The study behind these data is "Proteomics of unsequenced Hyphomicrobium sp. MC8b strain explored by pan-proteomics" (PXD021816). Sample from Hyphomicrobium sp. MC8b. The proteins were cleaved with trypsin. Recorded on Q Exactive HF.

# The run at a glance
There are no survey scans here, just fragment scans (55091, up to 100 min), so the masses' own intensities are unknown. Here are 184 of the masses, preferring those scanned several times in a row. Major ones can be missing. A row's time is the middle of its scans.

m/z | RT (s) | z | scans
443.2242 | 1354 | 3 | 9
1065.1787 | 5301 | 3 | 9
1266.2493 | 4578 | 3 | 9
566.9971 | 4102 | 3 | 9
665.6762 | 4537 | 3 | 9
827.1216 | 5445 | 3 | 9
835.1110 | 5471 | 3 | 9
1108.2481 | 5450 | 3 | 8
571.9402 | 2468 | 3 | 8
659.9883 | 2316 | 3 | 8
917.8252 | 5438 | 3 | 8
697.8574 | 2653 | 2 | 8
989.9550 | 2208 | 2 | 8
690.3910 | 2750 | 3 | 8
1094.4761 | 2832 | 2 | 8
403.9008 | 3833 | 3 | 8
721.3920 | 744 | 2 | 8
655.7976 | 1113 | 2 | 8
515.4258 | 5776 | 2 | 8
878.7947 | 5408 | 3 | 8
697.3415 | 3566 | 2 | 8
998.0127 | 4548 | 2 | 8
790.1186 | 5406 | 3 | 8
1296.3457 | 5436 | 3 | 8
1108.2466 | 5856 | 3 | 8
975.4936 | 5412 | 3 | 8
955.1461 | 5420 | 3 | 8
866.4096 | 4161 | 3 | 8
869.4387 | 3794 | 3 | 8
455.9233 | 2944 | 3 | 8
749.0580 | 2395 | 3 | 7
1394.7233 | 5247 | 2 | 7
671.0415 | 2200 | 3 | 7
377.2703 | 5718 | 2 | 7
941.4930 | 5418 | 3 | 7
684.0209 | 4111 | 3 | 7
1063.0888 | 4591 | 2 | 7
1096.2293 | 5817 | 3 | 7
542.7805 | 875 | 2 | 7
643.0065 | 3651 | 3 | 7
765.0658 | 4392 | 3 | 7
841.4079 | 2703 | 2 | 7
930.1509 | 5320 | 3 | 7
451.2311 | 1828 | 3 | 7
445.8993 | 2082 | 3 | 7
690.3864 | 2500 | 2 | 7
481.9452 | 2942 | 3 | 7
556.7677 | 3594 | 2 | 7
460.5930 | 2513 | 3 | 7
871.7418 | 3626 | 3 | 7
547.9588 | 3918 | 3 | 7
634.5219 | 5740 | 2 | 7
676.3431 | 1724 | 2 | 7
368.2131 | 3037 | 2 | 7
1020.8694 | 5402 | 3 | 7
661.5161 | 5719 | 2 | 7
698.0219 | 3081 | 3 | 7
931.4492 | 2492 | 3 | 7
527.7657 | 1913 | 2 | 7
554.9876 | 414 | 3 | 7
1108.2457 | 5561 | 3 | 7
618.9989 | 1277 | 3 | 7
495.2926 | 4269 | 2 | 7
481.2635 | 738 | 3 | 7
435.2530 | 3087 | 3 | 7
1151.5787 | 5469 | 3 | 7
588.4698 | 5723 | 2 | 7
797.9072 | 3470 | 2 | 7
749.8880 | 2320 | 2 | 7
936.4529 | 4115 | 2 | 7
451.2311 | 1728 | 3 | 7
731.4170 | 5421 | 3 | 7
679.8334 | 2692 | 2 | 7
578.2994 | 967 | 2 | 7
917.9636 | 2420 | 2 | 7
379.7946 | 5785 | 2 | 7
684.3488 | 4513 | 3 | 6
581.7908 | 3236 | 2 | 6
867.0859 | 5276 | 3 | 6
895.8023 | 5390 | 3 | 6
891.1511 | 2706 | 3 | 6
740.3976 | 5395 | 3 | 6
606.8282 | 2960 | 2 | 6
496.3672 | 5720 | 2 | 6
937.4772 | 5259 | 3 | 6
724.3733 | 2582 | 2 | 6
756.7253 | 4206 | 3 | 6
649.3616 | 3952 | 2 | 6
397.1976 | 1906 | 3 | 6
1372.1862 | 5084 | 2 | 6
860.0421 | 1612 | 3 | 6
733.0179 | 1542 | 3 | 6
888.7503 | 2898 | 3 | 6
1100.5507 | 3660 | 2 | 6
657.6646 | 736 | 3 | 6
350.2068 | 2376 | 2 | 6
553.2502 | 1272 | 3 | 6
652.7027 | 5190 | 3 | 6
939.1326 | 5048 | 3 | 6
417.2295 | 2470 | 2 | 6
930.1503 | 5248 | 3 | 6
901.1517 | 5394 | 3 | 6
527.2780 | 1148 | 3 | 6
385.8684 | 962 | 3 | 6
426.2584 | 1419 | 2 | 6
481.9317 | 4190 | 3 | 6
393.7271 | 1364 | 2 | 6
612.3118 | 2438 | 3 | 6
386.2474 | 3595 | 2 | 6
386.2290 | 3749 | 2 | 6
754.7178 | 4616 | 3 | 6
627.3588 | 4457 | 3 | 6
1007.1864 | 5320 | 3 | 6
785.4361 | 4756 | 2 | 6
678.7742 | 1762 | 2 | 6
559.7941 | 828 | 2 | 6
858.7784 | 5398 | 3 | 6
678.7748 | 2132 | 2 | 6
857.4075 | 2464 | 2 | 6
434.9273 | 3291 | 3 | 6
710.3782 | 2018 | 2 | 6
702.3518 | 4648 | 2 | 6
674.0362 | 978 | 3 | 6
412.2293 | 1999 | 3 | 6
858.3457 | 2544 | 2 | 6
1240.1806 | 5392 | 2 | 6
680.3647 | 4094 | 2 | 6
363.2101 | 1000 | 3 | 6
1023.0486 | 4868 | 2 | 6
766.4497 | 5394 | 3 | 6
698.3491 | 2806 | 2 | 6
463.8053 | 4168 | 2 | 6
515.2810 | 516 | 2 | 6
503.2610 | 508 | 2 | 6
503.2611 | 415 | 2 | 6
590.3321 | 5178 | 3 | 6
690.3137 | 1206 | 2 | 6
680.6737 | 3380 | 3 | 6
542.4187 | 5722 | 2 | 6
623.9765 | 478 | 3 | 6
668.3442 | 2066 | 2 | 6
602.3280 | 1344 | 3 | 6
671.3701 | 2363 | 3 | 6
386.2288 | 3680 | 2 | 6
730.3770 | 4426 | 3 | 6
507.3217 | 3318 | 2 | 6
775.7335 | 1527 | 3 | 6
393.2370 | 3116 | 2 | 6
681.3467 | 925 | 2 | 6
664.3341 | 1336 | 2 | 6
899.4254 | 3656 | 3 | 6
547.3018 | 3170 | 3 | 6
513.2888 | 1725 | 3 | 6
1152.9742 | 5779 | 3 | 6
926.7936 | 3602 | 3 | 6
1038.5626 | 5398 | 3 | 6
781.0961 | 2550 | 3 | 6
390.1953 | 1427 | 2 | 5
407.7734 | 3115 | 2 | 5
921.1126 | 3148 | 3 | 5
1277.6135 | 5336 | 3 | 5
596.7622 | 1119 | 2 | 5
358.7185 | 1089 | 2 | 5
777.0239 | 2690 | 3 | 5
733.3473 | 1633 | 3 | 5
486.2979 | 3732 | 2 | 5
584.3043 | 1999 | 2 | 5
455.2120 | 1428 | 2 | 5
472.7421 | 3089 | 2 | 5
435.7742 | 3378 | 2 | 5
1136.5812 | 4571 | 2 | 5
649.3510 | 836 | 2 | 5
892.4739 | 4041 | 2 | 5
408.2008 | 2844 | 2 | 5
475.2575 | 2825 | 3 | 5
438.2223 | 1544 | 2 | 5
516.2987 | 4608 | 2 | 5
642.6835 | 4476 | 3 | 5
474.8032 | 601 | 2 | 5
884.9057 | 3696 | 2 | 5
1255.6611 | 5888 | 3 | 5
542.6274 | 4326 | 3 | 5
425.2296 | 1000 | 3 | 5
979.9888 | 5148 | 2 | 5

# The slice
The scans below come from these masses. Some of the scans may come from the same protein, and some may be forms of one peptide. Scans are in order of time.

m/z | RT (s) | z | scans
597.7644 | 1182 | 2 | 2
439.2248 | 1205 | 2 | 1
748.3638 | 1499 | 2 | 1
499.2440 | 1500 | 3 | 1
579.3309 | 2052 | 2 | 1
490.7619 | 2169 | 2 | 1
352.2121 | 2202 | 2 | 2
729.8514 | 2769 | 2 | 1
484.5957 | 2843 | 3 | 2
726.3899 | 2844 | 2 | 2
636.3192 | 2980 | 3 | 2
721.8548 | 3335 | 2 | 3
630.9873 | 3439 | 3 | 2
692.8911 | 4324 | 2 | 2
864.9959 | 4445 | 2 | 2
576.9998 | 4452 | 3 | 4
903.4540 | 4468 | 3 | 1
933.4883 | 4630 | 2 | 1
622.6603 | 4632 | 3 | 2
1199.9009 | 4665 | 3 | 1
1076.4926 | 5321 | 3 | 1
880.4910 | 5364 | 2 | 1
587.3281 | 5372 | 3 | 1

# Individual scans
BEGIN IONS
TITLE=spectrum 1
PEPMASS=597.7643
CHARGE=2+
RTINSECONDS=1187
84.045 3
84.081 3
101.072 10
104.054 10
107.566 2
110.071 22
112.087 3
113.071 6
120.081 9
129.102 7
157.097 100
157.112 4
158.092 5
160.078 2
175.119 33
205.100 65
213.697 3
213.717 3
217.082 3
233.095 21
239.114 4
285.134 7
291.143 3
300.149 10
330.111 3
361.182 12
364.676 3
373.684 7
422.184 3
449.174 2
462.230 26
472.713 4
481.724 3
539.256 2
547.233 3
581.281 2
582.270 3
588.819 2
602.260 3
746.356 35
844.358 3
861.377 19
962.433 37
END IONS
Labelled peaks: y1 +R 175.119 | y3 +GE 361.182 | y4 +T 462.230 | y5^2+ +H 300.149 | y6 +F 746.356 | y6^2+ 373.684 | y7 +D 861.377 | y8 +T 962.433 | y8^2+ 481.724 | y9^2+ +M 547.233 | b2 +TM 233.095 | b4 +TD 449.174 | y1-NH3 158.092 | y5-H2O 581.281 | y5-NH3 582.270 | y5-H2O^2+ 291.143 | y6-H2O^2+ 364.676 | y7-NH3 844.358 | y7-H2O^2+ 422.184 | y8-H2O^2+ 472.713 | a2 205.100 | internal-TD 217.082 | internal-HT 239.114 | internal-FH 285.134 | Imm-E-H2O 84.045 | Imm-M 104.054 | Imm-H 110.071 | Imm-R-NH3 112.087 | Imm-F 120.081
Suggested sequence: TMTDFHTGER
Assignment confidence: 99%
Alternative assignments: nothing close

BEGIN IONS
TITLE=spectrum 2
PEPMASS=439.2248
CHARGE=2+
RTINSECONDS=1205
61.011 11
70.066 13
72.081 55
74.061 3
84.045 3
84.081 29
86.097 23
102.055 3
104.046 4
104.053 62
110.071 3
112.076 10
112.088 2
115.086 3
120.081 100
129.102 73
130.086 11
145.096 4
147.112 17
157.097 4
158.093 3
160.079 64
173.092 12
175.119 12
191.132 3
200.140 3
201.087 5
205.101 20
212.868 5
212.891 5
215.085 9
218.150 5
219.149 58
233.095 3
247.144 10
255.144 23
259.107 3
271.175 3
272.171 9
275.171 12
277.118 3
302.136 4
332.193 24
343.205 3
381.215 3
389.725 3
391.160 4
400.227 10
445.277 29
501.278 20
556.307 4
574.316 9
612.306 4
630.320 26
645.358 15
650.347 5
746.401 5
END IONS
Labelled peaks: y1 +K 147.112 | y2 +A 218.150 | y3 +G 275.171 | y4 +G 332.193 | y5 +L 445.277 | y6 +E 574.316 | y7 +A 645.358 | y8 +T 746.401 | b2 +MT 233.095 | y1-H2O 129.102 | y1-NH3 130.086 | y2-H2O 200.140 | y6-H2O 556.307 | b2-H2O 215.085 | a2 205.101 | internal-TAE 302.136 | Imm-T 74.061 | Imm-E-H2O 84.045 | Imm-K-NH3 84.081 | Imm-L/I 86.097 | Imm-E 102.055 | Imm-M 104.053
Suggested sequence: MTAELGGAK
Assignment confidence: 99%
Alternative assignments: nothing close
From: Tryptophan synthase beta chain (trpB, A0A1I7MV08, Hyphomicrobium facile)
Probably mixed in: FVETGAPR, 2+, precursor 438.73. Ions: y1 175.119 | b2 247.144 | y2 272.171 | y3 343.205 | y4 400.227 | y5 501.278 | y6 630.320

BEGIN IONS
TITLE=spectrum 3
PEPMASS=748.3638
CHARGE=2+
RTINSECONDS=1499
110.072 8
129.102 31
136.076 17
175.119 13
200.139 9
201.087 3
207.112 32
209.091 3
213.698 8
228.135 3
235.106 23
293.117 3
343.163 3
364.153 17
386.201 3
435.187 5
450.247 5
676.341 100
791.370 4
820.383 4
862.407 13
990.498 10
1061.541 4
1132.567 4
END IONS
Labelled peaks: y1 +R 175.119 | y3 +FQ 450.247 | y5 +PE 676.341 | y6 +D 791.370 | y7 +A 862.407 | y8 +K 990.498 | y9 +A 1061.541 | y10 +A 1132.567 | b2 +AY 235.106 | b3 +E 364.153 | b4 +A 435.187 | b8 820.383 | a2 207.112 | internal-AK 200.139 | internal-EA 201.087 | internal-AKAD 386.201 | Imm-Y 136.076
Suggested sequence: AYEAAKADPEFQR
Assignment confidence: 99%
Alternative assignments: nothing close
From: Tryptophan synthase beta chain (trpB, A0A1I7MV08, Hyphomicrobium facile)

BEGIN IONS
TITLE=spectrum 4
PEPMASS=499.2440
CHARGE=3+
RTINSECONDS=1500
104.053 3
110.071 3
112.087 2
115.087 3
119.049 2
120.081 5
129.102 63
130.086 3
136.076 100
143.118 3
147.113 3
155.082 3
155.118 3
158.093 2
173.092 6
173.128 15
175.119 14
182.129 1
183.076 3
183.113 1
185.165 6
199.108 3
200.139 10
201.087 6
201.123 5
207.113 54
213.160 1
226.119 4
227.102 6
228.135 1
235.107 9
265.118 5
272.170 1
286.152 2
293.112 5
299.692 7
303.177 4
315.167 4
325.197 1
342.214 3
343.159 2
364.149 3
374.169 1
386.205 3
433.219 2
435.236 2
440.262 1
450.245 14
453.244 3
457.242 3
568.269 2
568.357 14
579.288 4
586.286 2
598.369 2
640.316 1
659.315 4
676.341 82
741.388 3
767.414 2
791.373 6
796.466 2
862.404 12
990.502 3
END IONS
The same neutral mass as scan 3, at another charge and at about the same time. The peaks in common include that scan's b2, b3, y1, y3, y5, y6, y7 and y8.
Labelled peaks: y1 +R 175.119 | y2 +Q 303.177 | y3 +F 450.245 | y4 +E 579.288 | y5 +P 676.341 | y6 +D 791.373 | y7 +A 862.404 | y8 +K 990.502 | b2 +AY 235.107 | b3 +E 364.149 | y1-NH3 158.093 | y2-NH3 286.152 | y3-NH3 433.219 | y5-NH3 659.315 | a2 207.113 | internal-EA-CO 173.092 | internal-EA-H2O 183.076 | internal-PE-CO 199.108 | internal-AK 200.139 | internal-EA 201.087 | internal-PE 227.102 | internal-YE-CO 265.118 | internal-YE 293.112 | internal-KAD 315.167 | internal-AAKA 342.214 | internal-PEF 374.169 | internal-AKAD 386.205 | Imm-R-NH3 112.087 | Imm-F 120.081 | Imm-Y 136.076
Suggested sequence: AYEAAKADPEFQR
Assignment confidence: 99%
Alternative assignments: nothing close
From: Tryptophan synthase beta chain (trpB, A0A1I7MV08, Hyphomicrobium facile)

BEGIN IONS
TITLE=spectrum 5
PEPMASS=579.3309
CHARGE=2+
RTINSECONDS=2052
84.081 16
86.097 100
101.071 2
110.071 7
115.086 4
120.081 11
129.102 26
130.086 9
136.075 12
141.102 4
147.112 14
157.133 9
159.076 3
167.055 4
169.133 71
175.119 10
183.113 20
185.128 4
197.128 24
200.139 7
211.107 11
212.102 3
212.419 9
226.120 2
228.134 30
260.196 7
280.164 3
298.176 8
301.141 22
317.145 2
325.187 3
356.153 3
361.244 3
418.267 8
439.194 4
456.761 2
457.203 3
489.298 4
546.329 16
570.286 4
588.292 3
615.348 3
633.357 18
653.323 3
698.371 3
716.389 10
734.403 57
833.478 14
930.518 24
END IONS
Labelled peaks: y1 +K 147.112 | y2 +L 260.196 | y3 +T 361.244 | y4 +G 418.267 | y5 +A 489.298 | y6 +G 546.329 | y7 +S 633.357 | y8 +T 734.403 | y9 +V 833.478 | y10 +P 930.518 | b2 +LN 228.134 | b3 +P 325.187 | y1-H2O 129.102 | y1-NH3 130.086 | y7-H2O 615.348 | y8-H2O 716.389 | y10-H2O^2+ 456.761 | b2-NH3 211.107 | a2 200.139 | internal-GT 159.076 | internal-PV-CO 169.133 | internal-PV 197.128 | internal-NP 212.102 | internal-PVT-H2O 280.164 | internal-PVT 298.176 | internal-TSGA 317.145 | Imm-K-NH3 84.081 | Imm-L/I 86.097
Suggested sequence: LNPVTSGAGTLK
Assignment confidence: 99%
Alternative assignments: nothing close
From: a variant or close relative of Tryptophan synthase beta chain (trpB, A0A1I7MV08, Hyphomicrobium facile)

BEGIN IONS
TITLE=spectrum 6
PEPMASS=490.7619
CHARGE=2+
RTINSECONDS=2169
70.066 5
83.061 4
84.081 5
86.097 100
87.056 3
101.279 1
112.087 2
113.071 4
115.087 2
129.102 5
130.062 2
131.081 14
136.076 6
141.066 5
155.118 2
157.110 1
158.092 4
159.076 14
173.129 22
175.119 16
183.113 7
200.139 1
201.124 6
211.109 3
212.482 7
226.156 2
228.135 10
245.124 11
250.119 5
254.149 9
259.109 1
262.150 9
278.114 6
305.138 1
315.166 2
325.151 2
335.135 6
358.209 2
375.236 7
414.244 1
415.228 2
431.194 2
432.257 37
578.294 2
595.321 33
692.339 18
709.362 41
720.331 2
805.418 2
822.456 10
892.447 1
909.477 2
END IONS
Labelled peaks: y1 +R 175.119 | y2 +S 262.150 | y3 +L 375.236 | y4 +G 432.257 | y5 +Y 595.321 | y6 +N 709.362 | y7 +L 822.456 | y8 +S 909.477 | b2 +AS 159.076 | y1-H2O 157.110 | y1-NH3 158.092 | y2-NH3 245.124 | y3-NH3 358.209 | y4-H2O 414.244 | y4-NH3 415.228 | y5-NH3 578.294 | y6-NH3 692.339 | y7-NH3 805.418 | y8-NH3 892.447 | b2-H2O 141.066 | b3-H2O 254.149 | a2 131.081 | internal-SL-CO 173.129 | internal-SL-H2O 183.113 | internal-LN-CO 200.139 | internal-SL 201.124 | internal-LN 228.135 | internal-NY-CO 250.119 | internal-NY 278.114 | internal-SLN 315.166 | internal-NYG 335.135 | Imm-L/I 86.097 | Imm-N 87.056 | Imm-R-NH3 112.087 | Imm-Y 136.076
Suggested sequence: ASLNYGLSR
Assignment confidence: 99%
Alternative assignments: nothing close
From: Isocitrate dehydrogenase [NADP] (SAMN04488557_1173, A0A1I7N371, Hyphomicrobium facile)

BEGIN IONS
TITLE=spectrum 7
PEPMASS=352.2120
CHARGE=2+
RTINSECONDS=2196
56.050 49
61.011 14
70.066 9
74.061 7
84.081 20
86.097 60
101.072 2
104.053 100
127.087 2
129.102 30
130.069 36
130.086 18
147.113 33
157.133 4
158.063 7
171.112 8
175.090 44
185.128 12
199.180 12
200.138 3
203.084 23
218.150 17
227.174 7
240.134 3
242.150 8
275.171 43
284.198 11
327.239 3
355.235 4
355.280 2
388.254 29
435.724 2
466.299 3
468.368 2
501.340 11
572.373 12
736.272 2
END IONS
Labelled peaks: y1 +K 147.113 | y2 +A 218.150 | y3 +G 275.171 | y4 +L 388.254 | y5 +L 501.340 | y6 +A 572.373 | b2 +MA 203.084 | y1-H2O 129.102 | y1-NH3 130.086 | y2-H2O 200.138 | a2 175.090 | internal-AL-CO 157.133 | internal-LG 171.112 | internal-AL 185.128 | internal-LL-CO 199.180 | internal-LL 227.174 | internal-LGA 242.150 | internal-LLG 284.198 | internal-ALLG 355.235 | Imm-K-NH3 84.081 | Imm-L/I 86.097 | Imm-M 104.053
Suggested sequence: MALLGAK
Assignment confidence: 99%
Alternative assignments: nothing close
From: Tryptophan synthase beta chain (trpB, A0A1I7MV08, Hyphomicrobium facile)

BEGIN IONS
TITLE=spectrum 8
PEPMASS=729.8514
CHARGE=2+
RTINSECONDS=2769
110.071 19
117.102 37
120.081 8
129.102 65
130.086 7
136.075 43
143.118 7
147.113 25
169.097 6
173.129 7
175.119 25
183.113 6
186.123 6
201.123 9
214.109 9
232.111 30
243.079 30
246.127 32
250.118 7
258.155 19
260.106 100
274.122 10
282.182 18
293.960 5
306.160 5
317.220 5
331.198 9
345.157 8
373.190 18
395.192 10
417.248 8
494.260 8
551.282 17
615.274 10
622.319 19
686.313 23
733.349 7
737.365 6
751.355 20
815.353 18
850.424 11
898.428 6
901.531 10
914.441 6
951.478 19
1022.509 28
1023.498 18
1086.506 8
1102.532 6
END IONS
Labelled peaks: y1 +K 147.113 | y3 +M(+15.99)T 395.192 | y6 +SGF 686.313 | y7 +E 815.353 | y10 +ATV 1086.506 | b2 +VC(+57.02) 260.106 | b3 +I 373.190 | y1-H2O 129.102 | y1-NH3 130.086 | y3-CH4SO 331.198 | y6-CH4SO 622.319 | y7-CH4SO 751.355 | y8-CH4SO 850.424 | y9-CH4SO 951.478 | y10-CH4SO 1022.509 | a2 232.111 | internal-C(+57.02)IA 345.157 | Imm-F 120.081
Suggested sequence: VC(+57.02)IATVESGFM(+15.99)TK
Assignment confidence: 99%
Alternative assignments: nothing close
From: a variant or close relative of Isocitrate dehydrogenase [NADP] (SAMN04488557_1173, A0A1I7N371, Hyphomicrobium facile)

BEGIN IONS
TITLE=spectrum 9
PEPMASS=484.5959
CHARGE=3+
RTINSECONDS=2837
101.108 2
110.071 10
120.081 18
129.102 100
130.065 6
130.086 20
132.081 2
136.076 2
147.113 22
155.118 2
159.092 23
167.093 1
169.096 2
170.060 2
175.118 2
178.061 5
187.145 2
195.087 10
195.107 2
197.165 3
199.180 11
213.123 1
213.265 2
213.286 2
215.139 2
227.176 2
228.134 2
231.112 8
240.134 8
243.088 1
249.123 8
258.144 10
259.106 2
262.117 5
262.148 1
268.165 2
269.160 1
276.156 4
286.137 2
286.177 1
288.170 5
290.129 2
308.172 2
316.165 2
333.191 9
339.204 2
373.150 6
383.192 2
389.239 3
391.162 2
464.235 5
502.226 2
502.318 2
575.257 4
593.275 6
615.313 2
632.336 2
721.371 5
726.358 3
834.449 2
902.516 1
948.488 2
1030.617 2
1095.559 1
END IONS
Labelled peaks: y1 +K 147.113 | y2 +W 333.191 | y3 +M 464.235 | y4 +E 593.275 | y5 +K 721.371 | y6 +L 834.449 | y7 +N 948.488 | y8 +F 1095.559 | y1-H2O 129.102 | y1-NH3 130.086 | y2-NH3 316.165 | y4-H2O 575.257 | b3-H2O 339.204 | internal-EFN-H2O 373.150 | internal-EFN 391.162 | Imm-K 101.108 | Imm-F 120.081 | Imm-W 159.092
Suggested sequence: VKEFNLKEMWK
Assignment confidence: 99%
Alternative assignments: nothing close
From: a variant or close relative of Isocitrate dehydrogenase [NADP] (SAMN04488557_1173, A0A1I7N371, Hyphomicrobium facile)

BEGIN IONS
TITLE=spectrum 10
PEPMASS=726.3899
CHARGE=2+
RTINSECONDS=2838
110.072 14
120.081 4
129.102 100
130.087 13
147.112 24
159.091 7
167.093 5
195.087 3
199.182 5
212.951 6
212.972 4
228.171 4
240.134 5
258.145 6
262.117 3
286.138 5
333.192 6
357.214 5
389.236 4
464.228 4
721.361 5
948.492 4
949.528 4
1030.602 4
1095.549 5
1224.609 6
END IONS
The same neutral mass as scan 9, in a different charge state and at about the same time. The peaks in common include that scan's y1, y2, y3, y5, y7 and y8.
Labelled peaks: y1 +K 147.112 | y2 +W 333.192 | y3 +M 464.228 | y5 +KE 721.361 | y7 +NL 948.492 | y8 +F 1095.549 | y9 +E 1224.609 | b2 +VK 228.171 | b3 +E 357.214 | y1-H2O 129.102 | y1-NH3 130.087 | Imm-F 120.081 | Imm-W 159.091
Suggested sequence: VKEFNLKEMWK
Assignment confidence: 99%
Alternative assignments: nothing close
From: a variant or close relative of Isocitrate dehydrogenase [NADP] (SAMN04488557_1173, A0A1I7N371, Hyphomicrobium facile)

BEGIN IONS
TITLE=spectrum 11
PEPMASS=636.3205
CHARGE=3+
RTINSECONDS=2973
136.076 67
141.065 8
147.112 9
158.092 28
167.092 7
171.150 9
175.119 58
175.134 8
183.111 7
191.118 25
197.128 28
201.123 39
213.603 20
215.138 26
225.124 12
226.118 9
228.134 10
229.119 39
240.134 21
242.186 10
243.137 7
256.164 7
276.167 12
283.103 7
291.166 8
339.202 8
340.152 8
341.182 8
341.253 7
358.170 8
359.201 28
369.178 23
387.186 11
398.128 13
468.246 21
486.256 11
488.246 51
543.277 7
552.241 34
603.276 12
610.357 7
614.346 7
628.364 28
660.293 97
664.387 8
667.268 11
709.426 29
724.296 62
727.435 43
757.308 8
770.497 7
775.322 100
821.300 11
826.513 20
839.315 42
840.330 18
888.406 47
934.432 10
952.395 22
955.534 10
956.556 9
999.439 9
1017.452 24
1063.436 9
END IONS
Labelled peaks: y1 +R 175.119 | y2 +T 276.167 | y4 +EM(+15.99) 552.241 | y5 +D 667.268 | y6 +G 724.296 | y7 +D 839.315 | y8 +L 952.395 | b2 +IK 242.186 | b3 +V 341.253 | b6 +EGT 628.364 | b7 +V 727.435 | b8 +V 826.513 | b9 +E 955.534 | y1-NH3 158.092 | y3-CH4SO 359.201 | y4-CH4SO 488.246 | y6-CH4SO 660.293 | y7-CH4SO 775.322 | y7-H2O 821.300 | y8-CH4SO 888.406 | y9-CH4SO 1017.452 | y9-H2O 1063.436 | b6-H2O 610.357 | b7-H2O 709.426 | internal-VEGT 387.186
Suggested sequence: IKVEGTVVELDGDEM(+15.99)TR
Assignment confidence: 99%
Alternative assignments: nothing close
From: Isocitrate dehydrogenase [NADP] (SAMN04488557_1173, A0A1I7N371, Hyphomicrobium facile)

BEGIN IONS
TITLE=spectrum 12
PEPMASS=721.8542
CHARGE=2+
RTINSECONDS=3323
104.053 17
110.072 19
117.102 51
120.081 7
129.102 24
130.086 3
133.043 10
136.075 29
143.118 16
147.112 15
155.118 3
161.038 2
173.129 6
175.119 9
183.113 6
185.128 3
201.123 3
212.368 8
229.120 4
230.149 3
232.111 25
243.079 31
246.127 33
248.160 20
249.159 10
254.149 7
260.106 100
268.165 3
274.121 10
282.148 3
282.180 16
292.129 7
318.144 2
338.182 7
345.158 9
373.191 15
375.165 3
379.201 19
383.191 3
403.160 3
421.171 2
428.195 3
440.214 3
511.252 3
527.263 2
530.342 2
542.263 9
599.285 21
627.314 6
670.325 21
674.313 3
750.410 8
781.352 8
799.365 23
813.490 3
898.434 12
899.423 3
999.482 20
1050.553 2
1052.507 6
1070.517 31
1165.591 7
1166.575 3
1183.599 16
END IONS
Relative to scan 8, the neutral mass is about 15.99 Da lighter. Recurring here: scan 8's b2, b3 and y1. Shifted by that mass: scan 8's y3 to 379.201, y6 to 670.325, y7 to 799.365, y10 to 1070.517.
Labelled peaks: y1 +K 147.112 | y2 +T 248.160 | y3 +M 379.201 | y6 +SGF 670.325 | y7 +E 799.365 | y8 +V 898.434 | y9 +T 999.482 | y10 +A 1070.517 | y11 +I 1183.599 | b2 +VC(+57.02) 260.106 | b3 +I 373.191 | y1-H2O 129.102 | y1-NH3 130.086 | y2-H2O 230.149 | y7-H2O 781.352 | y10-H2O 1052.507 | y11-H2O 1165.591 | y11-NH3 1166.575 | b5-H2O 527.263 | b9-H2O 899.423 | a2 232.111 | internal-TV-CO 173.129 | internal-TV-H2O 183.113 | internal-IA 185.128 | internal-TV 201.123 | internal-C(+57.02)I-CO 246.127 | internal-C(+57.02)I 274.121 | internal-SGF 292.129 | internal-C(+57.02)IA 345.158 | internal-ESGF 421.171 | Imm-M 104.053 | Imm-F 120.081 | Imm-C(cam) 133.043
Suggested sequence: VC(+57.02)IATVESGFMTK
Assignment confidence: 99%
Alternative assignments: nothing close
From: a variant or close relative of Isocitrate dehydrogenase [NADP] (SAMN04488557_1173, A0A1I7N371, Hyphomicrobium facile)

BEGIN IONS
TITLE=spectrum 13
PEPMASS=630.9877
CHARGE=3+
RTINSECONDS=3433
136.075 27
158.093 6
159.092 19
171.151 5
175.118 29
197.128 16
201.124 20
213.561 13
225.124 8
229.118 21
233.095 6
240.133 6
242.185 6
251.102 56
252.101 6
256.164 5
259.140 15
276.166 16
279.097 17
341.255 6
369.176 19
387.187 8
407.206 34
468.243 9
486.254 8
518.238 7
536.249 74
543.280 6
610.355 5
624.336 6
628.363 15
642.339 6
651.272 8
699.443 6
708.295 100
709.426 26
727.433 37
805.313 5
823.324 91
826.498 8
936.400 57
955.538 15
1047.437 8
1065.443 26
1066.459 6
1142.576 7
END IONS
Against scan 11, the neutral mass is about 16.00 Da lighter. The peaks in common include scan 11's b2, b3, b6, b7, b8, b9, y1 and y2. Shifted by that mass: scan 11's y4 to 536.249, y5 to 651.272, y6 to 708.295, y7 to 823.324, y8 to 936.400.
Labelled peaks: y1 +R 175.118 | y2 +T 276.166 | y3 +M 407.206 | y4 +E 536.249 | y5 +D 651.272 | y6 +G 708.295 | y7 +D 823.324 | y8 +L 936.400 | y9 +E 1065.443 | b2 +IK 242.185 | b3 +V 341.255 | b6 +EGT 628.363 | b7 +V 727.433 | b8 +V 826.498 | b9 +E 955.538 | y1-NH3 158.093 | y2-NH3 259.140 | y4-H2O 518.238 | y7-H2O 805.313 | y9-H2O 1047.437 | b6-H2O 610.355 | b7-H2O 709.426 | internal-TV 201.124 | internal-VE 229.118 | internal-MT 233.095 | internal-VEGT 387.187
Suggested sequence: IKVEGTVVELDGDEMTR
Assignment confidence: 99%
Alternative assignments: nothing close
From: Isocitrate dehydrogenase [NADP] (SAMN04488557_1173, A0A1I7N371, Hyphomicrobium facile)

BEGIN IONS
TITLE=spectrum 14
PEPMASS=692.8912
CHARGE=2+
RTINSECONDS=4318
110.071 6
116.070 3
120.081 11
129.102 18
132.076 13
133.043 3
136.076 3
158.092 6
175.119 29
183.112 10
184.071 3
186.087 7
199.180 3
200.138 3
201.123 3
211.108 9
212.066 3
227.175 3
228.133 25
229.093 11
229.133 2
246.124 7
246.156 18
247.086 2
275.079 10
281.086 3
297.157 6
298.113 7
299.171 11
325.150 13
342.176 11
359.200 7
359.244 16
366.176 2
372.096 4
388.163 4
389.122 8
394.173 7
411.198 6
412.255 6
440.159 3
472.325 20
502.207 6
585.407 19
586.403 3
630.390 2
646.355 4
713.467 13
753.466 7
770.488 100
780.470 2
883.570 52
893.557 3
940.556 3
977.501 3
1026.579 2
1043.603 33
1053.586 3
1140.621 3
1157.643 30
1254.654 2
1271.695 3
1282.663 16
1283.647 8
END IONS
Labelled peaks: y1 +R 175.119 | y2 +A 246.156 | y3 +L 359.244 | y4 +L 472.325 | y5 +I 585.407 | y6 +Q 713.467 | y7 +G 770.488 | y8 +L 883.570 | y9 +C(+57.02) 1043.603 | y10 +N 1157.643 | y11 +N 1271.695 | b2 +IN 228.133 | b3 +N 342.176 | b4 +C(+57.02) 502.207 | y1-NH3 158.092 | y2-NH3 229.133 | y7-NH3 753.466 | y9-NH3 1026.579 | y10-NH3 1140.621 | y11-NH3 1254.654 | b2-NH3 211.108 | b3-NH3 325.150 | a2 200.138 | internal-GQ 186.087 | internal-IL-CO 199.180 | internal-IL 227.175 | internal-NN 229.093 | internal-NC(+57.02)-CO 247.086 | internal-NC(+57.02) 275.079 | internal-LGQ 299.171 | internal-NC(+57.02)L 388.163 | internal-NNC(+57.02) 389.122 | internal-LGQI 412.255 | Imm-C(cam) 133.043
Suggested sequence: INNC(+57.02)LGQILLAR
Assignment confidence: 99%
Alternative assignments: nothing close
From: Tryptophan synthase beta chain (trpB, A0A1I7MV08, Hyphomicrobium facile)

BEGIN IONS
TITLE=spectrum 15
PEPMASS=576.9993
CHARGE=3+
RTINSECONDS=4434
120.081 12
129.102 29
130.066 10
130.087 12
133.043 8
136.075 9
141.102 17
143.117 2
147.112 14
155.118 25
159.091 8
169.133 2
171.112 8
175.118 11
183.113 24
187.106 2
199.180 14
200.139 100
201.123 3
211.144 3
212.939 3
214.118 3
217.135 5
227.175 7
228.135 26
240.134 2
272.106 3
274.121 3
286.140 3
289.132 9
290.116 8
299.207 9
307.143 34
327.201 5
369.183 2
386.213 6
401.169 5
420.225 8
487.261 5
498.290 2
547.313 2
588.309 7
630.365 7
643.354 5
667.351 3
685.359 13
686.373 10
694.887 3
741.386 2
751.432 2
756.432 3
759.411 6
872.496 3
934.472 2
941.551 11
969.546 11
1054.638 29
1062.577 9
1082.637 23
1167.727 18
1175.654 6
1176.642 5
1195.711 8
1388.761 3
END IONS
Labelled peaks: y1 +K 147.112 | y2 +C(+57.02) 307.143 | y3 +I 420.225 | y5 +PI 630.365 | y6 +E 759.411 | y8 +FR 1062.577 | y9 +I 1175.654 | y12 +GGV 1388.761 | y12^2+ 694.887 | y13^2+ +L 751.432 | b2 +NI 228.135 | y1-H2O 129.102 | y1-NH3 130.087 | y2-H2O 289.132 | y2-NH3 290.116 | y6-H2O 741.386 | y12-NH3^2+ 686.373 | a2 200.139 | internal-LG-CO 143.117 | internal-LG 171.112 | internal-IL-CO 199.180 | internal-PI 211.144 | internal-GGV 214.118 | internal-IL 227.175 | internal-IC(+57.02) 274.121 | internal-LGGV 327.201 | Imm-F 120.081 | Imm-C(cam) 133.043
Suggested sequence: NILGGVIFREPIIC(+57.02)K
Assignment confidence: 99%
Alternative assignments: nothing close
From: Isocitrate dehydrogenase [NADP] (SAMN04488557_1173, A0A1I7N371, Hyphomicrobium facile)

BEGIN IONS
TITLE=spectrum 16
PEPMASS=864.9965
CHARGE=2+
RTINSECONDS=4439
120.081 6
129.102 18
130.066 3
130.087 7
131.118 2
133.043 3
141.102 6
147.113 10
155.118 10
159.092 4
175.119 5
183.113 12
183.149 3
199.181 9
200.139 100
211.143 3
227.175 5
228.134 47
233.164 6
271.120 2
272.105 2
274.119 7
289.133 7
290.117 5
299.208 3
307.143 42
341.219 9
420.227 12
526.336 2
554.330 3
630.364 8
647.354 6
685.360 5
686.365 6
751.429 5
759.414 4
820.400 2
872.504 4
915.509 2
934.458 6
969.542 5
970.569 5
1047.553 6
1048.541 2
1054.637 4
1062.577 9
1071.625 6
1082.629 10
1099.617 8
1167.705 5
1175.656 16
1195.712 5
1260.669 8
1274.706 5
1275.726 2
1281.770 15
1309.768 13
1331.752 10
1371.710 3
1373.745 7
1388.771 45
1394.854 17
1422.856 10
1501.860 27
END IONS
Same neutral mass as scan 15, at another charge and at about the same time. Recurring here: that scan's y2, y3, y5, y6, y8, y9, y12 and y13^2+.
Labelled peaks: y1 +K 147.113 | y2 +C(+57.02) 307.143 | y3 +I 420.227 | y5 +PI 630.364 | y6 +E 759.414 | y7 +R 915.509 | y8 +F 1062.577 | y9 +I 1175.656 | y11 +GV 1331.752 | y12 +G 1388.771 | y13 +L 1501.860 | y13^2+ 751.429 | b2 +NI 228.134 | b3 +L 341.219 | b6 +GGV 554.330 | b10 1099.617 | b12 +PI 1309.768 | b13 +I 1422.856 | y1-H2O 129.102 | y1-NH3 130.087 | y2-H2O 289.133 | y2-NH3 290.117 | a2 200.139 | a6 526.336 | a10 1071.625 | a12 1281.770 | a13 1394.854 | internal-PI-CO 183.149 | internal-IL-CO 199.181 | internal-PI 211.143 | internal-IL 227.175 | Imm-F 120.081 | Imm-C(cam) 133.043
Suggested sequence: NILGGVIFREPIIC(+57.02)K
Assignment confidence: 99%
Alternative assignments: nothing close
From: Isocitrate dehydrogenase [NADP] (SAMN04488557_1173, A0A1I7N371, Hyphomicrobium facile)

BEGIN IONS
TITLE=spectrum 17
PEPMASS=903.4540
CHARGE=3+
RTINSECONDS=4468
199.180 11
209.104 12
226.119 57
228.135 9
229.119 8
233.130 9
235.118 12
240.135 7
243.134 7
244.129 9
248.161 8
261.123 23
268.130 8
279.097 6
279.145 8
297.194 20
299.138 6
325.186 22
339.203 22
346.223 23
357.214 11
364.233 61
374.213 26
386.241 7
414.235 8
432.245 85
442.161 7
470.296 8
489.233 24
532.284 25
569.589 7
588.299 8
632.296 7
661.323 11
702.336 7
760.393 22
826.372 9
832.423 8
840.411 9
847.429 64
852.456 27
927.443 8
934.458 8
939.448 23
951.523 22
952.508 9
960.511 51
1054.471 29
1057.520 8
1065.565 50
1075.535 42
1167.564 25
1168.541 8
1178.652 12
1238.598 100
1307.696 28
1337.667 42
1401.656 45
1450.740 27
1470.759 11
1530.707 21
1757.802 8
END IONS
Labelled peaks: y4 532.284 | y5 +E 661.323 | y6 +V 760.393 | y7 +S 847.429 | y8 +L 960.511 | y9 +D 1075.535 | y10 +Y 1238.598 | y11 +Y 1401.656 | y12 +E 1530.707 | y14 +NL 1757.802 | b3 +LIH 364.233 | b7 852.456 | b8 +V 951.523 | b9 +N 1065.565 | b10 +L 1178.652 | b11 +E 1307.696 | b12 +Y 1470.759 | y2-H2O 244.129 | y9-H2O 1057.520 | b3-H2O 346.223 | a2 199.180 | internal-NL 228.135 | internal-LD 229.119 | internal-PY-CO 233.130 | internal-HP 235.118 | internal-LE 243.134 | internal-PY 261.123 | internal-YD 279.097 | internal-YYD 442.161 | internal-PYLD 489.233 | internal-PYLDV 588.299
Suggested sequence: LIHPYLDVNLEYYDLSVENRDK
Assignment confidence: 99%
Alternative assignments: nothing close
From: Isocitrate dehydrogenase [NADP] (SAMN04488557_1173, A0A1I7N371, Hyphomicrobium facile)

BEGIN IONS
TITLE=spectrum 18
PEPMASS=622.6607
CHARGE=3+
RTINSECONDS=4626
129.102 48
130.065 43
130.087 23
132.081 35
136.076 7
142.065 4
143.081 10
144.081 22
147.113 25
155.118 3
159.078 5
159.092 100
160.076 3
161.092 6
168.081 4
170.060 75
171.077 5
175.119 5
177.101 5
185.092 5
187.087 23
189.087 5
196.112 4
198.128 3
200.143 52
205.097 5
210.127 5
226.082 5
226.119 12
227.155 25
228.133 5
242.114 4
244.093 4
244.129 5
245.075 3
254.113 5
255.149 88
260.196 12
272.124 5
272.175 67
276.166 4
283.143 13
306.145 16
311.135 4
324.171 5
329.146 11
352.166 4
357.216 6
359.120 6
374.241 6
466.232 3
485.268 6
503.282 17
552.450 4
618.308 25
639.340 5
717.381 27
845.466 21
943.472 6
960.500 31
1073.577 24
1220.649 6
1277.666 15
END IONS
Labelled peaks: y1 +K 147.113 | y2 +L 260.196 | y3 +N 374.241 | y4 +E 503.282 | y5 +D 618.308 | y6 +V 717.381 | y7 +K 845.466 | y8 +D 960.500 | y9 +L 1073.577 | y10 +F 1220.649 | y11 +G 1277.666 | y11^2+ 639.340 | y1-H2O 129.102 | y1-NH3 130.087 | y3-NH3 357.216 | y4-H2O 485.268 | y8-NH3 943.472 | a2 272.175 | internal-TG 159.078 | internal-ST-CO 161.092 | internal-ST-H2O 171.077 | internal-GF-CO 177.101 | internal-ST 189.087 | internal-GF 205.097 | internal-EN-H2O 226.082 | internal-NL 228.133 | internal-EN 244.093 | internal-DK 244.129 | internal-DE 245.075 | internal-TGF 306.145 | internal-DEN 359.120 | Imm-W 159.092
Suggested sequence: WLSTTGFLDKVDENLK
Assignment confidence: 99%
Alternative assignments: nothing close
From: a variant or close relative of Isocitrate dehydrogenase [NADP] (SAMN04488557_1173, A0A1I7N371, Hyphomicrobium facile)

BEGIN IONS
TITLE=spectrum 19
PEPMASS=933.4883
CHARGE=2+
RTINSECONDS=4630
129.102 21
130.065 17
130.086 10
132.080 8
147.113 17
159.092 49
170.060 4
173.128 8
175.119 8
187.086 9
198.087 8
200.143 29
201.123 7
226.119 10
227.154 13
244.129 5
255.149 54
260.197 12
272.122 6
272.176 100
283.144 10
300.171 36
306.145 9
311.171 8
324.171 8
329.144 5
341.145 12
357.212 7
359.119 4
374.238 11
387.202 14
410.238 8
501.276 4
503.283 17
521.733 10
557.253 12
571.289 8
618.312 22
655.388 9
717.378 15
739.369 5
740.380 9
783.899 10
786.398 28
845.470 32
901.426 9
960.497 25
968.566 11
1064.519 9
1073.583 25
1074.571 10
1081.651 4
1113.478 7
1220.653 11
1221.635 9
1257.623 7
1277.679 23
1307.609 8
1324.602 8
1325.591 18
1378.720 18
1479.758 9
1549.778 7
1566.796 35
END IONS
Same neutral mass as scan 18, at another charge and at about the same time. Recurring here: scan 18's y4, y5, y6, y7, y8, y9, y10 and y11.
Labelled peaks: y1 +K 147.113 | y2 +L 260.197 | y3 +N 374.238 | y4 +E 503.283 | y5 +D 618.312 | y6 +V 717.378 | y7 +K 845.470 | y8 +D 960.497 | y9 +L 1073.583 | y10 +F 1220.653 | y11 +G 1277.679 | y12 +T 1378.720 | y13 +T 1479.758 | y13^2+ 740.380 | y14 +S 1566.796 | y14^2+ 783.899 | b2 +WL 300.171 | b3 +S 387.202 | y1-H2O 129.102 | y1-NH3 130.086 | y3-NH3 357.212 | y14-NH3 1549.778 | b5-H2O 571.289 | a2 272.176 | internal-LS-CO 173.128 | internal-LS 201.123 | internal-DK 244.129 | internal-TGF 306.145 | internal-DEN 359.119 | Imm-W 159.092
Suggested sequence: WLSTTGFLDKVDENLK
Assignment confidence: 99%
Alternative assignments: nothing close
From: a variant or close relative of Isocitrate dehydrogenase [NADP] (SAMN04488557_1173, A0A1I7N371, Hyphomicrobium facile)

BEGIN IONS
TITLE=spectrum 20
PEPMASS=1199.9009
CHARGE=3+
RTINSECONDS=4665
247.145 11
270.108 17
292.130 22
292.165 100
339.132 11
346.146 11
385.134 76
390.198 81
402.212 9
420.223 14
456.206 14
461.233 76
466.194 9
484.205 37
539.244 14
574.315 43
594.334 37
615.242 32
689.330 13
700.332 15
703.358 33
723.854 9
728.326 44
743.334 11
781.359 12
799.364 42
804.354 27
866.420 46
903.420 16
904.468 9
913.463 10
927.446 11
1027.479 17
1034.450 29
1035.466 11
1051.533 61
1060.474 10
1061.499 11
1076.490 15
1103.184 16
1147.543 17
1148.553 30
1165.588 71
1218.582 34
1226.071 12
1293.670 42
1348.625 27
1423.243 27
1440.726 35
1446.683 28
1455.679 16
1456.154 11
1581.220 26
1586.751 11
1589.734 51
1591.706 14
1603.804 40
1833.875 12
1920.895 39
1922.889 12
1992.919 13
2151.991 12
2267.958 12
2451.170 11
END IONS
Labelled peaks: no assignments
Suggested sequence: unassigned

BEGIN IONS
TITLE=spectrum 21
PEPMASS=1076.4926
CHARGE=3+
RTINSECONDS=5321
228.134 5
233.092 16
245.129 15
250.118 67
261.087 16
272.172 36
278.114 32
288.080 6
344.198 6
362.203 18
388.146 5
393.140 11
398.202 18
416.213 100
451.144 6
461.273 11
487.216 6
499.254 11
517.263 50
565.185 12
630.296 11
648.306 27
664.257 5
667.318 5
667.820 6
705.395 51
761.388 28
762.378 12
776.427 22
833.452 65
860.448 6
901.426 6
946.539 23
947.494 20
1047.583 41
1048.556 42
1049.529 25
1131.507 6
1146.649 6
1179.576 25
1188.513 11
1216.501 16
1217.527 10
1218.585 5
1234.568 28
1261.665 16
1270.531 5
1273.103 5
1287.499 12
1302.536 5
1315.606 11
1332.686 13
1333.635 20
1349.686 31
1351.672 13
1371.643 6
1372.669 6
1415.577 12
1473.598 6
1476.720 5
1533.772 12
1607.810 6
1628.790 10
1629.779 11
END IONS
Labelled peaks: y4 416.213 | y13 1351.672 | y24^2+ 1218.585 | b2 +NY 278.114 | b3 +D 393.140 | b5 +GD 565.185 | b6 +V 664.257 | b12 1287.499 | b13 +Q 1415.577 | y4-H2O 398.202 | y13-H2O 1333.635 | y13-H2O^2+ 667.318 | y13-NH3^2+ 667.820 | y15-H2O 1533.772 | b2-NH3 261.087 | a2 250.118 | internal-DGD 288.080 | internal-VLM 344.198 | internal-YDGD 451.144
Suggested sequence: NYDGDVQSDTVAQGFGSLGLM(+15.99)TSVLMSPDGK, carrying a sodium ion in place of a proton (+21.982 Da) at an undetermined site
Assignment confidence: 25%
Alternative assignments: NYDGDVQSDTVAQGFGSLGLMTSVLM(+15.99)SPDGK + a sodium ion in place of a proton (+21.982 Da) (site open) 15%
From: a variant or close relative of Isocitrate dehydrogenase [NADP] (SAMN04488557_1173, A0A1I7N371, Hyphomicrobium facile), if the peptide is right

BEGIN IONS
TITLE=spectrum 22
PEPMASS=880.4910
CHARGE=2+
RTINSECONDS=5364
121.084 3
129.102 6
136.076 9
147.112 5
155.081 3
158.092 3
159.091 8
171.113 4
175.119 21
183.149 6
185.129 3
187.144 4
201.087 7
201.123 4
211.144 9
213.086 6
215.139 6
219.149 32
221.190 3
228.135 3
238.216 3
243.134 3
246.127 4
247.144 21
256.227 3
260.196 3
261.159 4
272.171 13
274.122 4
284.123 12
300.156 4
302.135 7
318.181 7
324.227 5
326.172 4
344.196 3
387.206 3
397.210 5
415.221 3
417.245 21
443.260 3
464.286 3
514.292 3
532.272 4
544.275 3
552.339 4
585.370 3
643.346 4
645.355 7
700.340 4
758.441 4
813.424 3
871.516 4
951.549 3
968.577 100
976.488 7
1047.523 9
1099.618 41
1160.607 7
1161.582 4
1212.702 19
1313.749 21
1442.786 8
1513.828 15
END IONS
Labelled peaks: y1 +R 175.119 | y3 +LE 417.245 | y4 +D 532.272 | y5 +L 645.355 | y6 +I 758.441 | y7 +L 871.516 | y8 +P 968.577 | y9 +M 1099.618 | y10 +L 1212.702 | y11 +T 1313.749 | y12 +E 1442.786 | y13 +A 1513.828 | b2 +FV 247.144 | b3 +A 318.181 | y1-NH3 158.092 | y8-NH3 951.549 | b6-H2O 643.346 | a2 219.149 | internal-VA 171.113 | internal-PL-CO 183.149 | internal-TL-CO 187.144 | internal-AE 201.087 | internal-PL 211.144 | internal-TL 215.139 | internal-LE 243.134 | internal-AET-H2O 284.123 | internal-VAE 300.156 | internal-AET 302.135 | internal-PLI 324.227 | internal-AETL 415.221 | internal-PLILD 552.339
Suggested sequence: FVAETLMPLILDLER
Assignment confidence: 99%
Alternative assignments: nothing close
From: a variant or close relative of Tryptophan synthase beta chain (trpB, A0A1I7MV08, Hyphomicrobium facile)

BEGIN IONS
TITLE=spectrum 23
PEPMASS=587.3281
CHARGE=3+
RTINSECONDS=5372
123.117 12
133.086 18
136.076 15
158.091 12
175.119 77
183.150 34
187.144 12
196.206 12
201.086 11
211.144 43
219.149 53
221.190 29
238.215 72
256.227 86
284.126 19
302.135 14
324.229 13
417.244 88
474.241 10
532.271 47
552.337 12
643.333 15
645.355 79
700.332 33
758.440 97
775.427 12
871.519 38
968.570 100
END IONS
The same neutral mass as scan 22, in a different charge state and at about the same time. Shared peaks include that scan's y1, y3, y4, y5, y6, y7 and y8.
Labelled peaks: y1 +R 175.119 | y3 +LE 417.244 | y4 +D 532.271 | y5 +L 645.355 | y6 +I 758.440 | y7 +L 871.519 | y8 +P 968.570 | y1-NH3 158.091 | b6-H2O 643.333 | a2 219.149 | internal-PL-CO 183.150 | internal-AE 201.086 | internal-PL 211.144 | internal-AET 302.135 | internal-PLI 324.229 | internal-PLILD 552.337
Suggested sequence: FVAETLMPLILDLER
Assignment confidence: 99%
Alternative assignments: nothing close
From: a variant or close relative of Tryptophan synthase beta chain (trpB, A0A1I7MV08, Hyphomicrobium facile)

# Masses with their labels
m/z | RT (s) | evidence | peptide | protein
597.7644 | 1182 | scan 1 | TMTDFHTGER | -
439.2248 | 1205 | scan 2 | MTAELGGAK | trpB
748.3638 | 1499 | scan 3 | AYEAAKADPEFQR | trpB
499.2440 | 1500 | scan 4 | AYEAAKADPEFQR | trpB
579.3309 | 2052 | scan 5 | LNPVTSGAGTLK | a variant or close relative of trpB
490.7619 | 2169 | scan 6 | ASLNYGLSR | Isocitrate dehydrogenase [NADP] (A0A1I7N371)
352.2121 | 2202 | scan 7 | MALLGAK | trpB
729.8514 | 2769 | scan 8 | VC(+57.02)IATVESGFM(+15.99)TK | a variant or close relative of Isocitrate dehydrogenase [NADP] (A0A1I7N371)
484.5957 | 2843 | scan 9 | VKEFNLKEMWK | a variant or close relative of Isocitrate dehydrogenase [NADP] (A0A1I7N371)
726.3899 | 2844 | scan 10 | VKEFNLKEMWK | a variant or close relative of Isocitrate dehydrogenase [NADP] (A0A1I7N371)
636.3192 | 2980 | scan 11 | IKVEGTVVELDGDEM(+15.99)TR | Isocitrate dehydrogenase [NADP] (A0A1I7N371)
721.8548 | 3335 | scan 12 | VC(+57.02)IATVESGFMTK | a variant or close relative of Isocitrate dehydrogenase [NADP] (A0A1I7N371)
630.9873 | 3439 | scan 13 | IKVEGTVVELDGDEMTR | Isocitrate dehydrogenase [NADP] (A0A1I7N371)
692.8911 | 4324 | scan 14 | INNC(+57.02)LGQILLAR | trpB
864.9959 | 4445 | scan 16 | NILGGVIFREPIIC(+57.02)K | Isocitrate dehydrogenase [NADP] (A0A1I7N371)
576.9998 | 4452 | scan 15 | NILGGVIFREPIIC(+57.02)K | Isocitrate dehydrogenase [NADP] (A0A1I7N371)
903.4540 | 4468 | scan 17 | LIHPYLDVNLEYYDLSVENRDK | Isocitrate dehydrogenase [NADP] (A0A1I7N371)
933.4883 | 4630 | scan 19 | WLSTTGFLDKVDENLK | a variant or close relative of Isocitrate dehydrogenase [NADP] (A0A1I7N371)
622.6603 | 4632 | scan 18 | WLSTTGFLDKVDENLK | a variant or close relative of Isocitrate dehydrogenase [NADP] (A0A1I7N371)
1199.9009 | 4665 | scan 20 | unknown | -
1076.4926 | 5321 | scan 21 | NYDGDVQSDTVAQGFGSLGLM(+15.99)TSVLMSPDGK with a sodium ion in place of a proton (+21.982 Da); the site is not settled (only a guess) | a variant or close relative of Isocitrate dehydrogenase [NADP] (A0A1I7N371), if the peptide is right
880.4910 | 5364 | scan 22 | FVAETLMPLILDLER | a variant or close relative of trpB
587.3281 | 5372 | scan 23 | FVAETLMPLILDLER | a variant or close relative of trpB

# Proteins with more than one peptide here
- Scans 2, 3, 4, 5, 7, 14, 22 and 23: 6 peptides of Tryptophan synthase beta chain (trpB, A0A1I7MV08, Hyphomicrobium facile) or of its close relatives.
- Scans 6, 8, 9, 10, 11, 12, 13, 15, 16, 17, 18 and 19: 7 peptides of Isocitrate dehydrogenase [NADP] (SAMN04488557_1173, A0A1I7N371, Hyphomicrobium facile) or of its close relatives. Scan 21 may belong here too.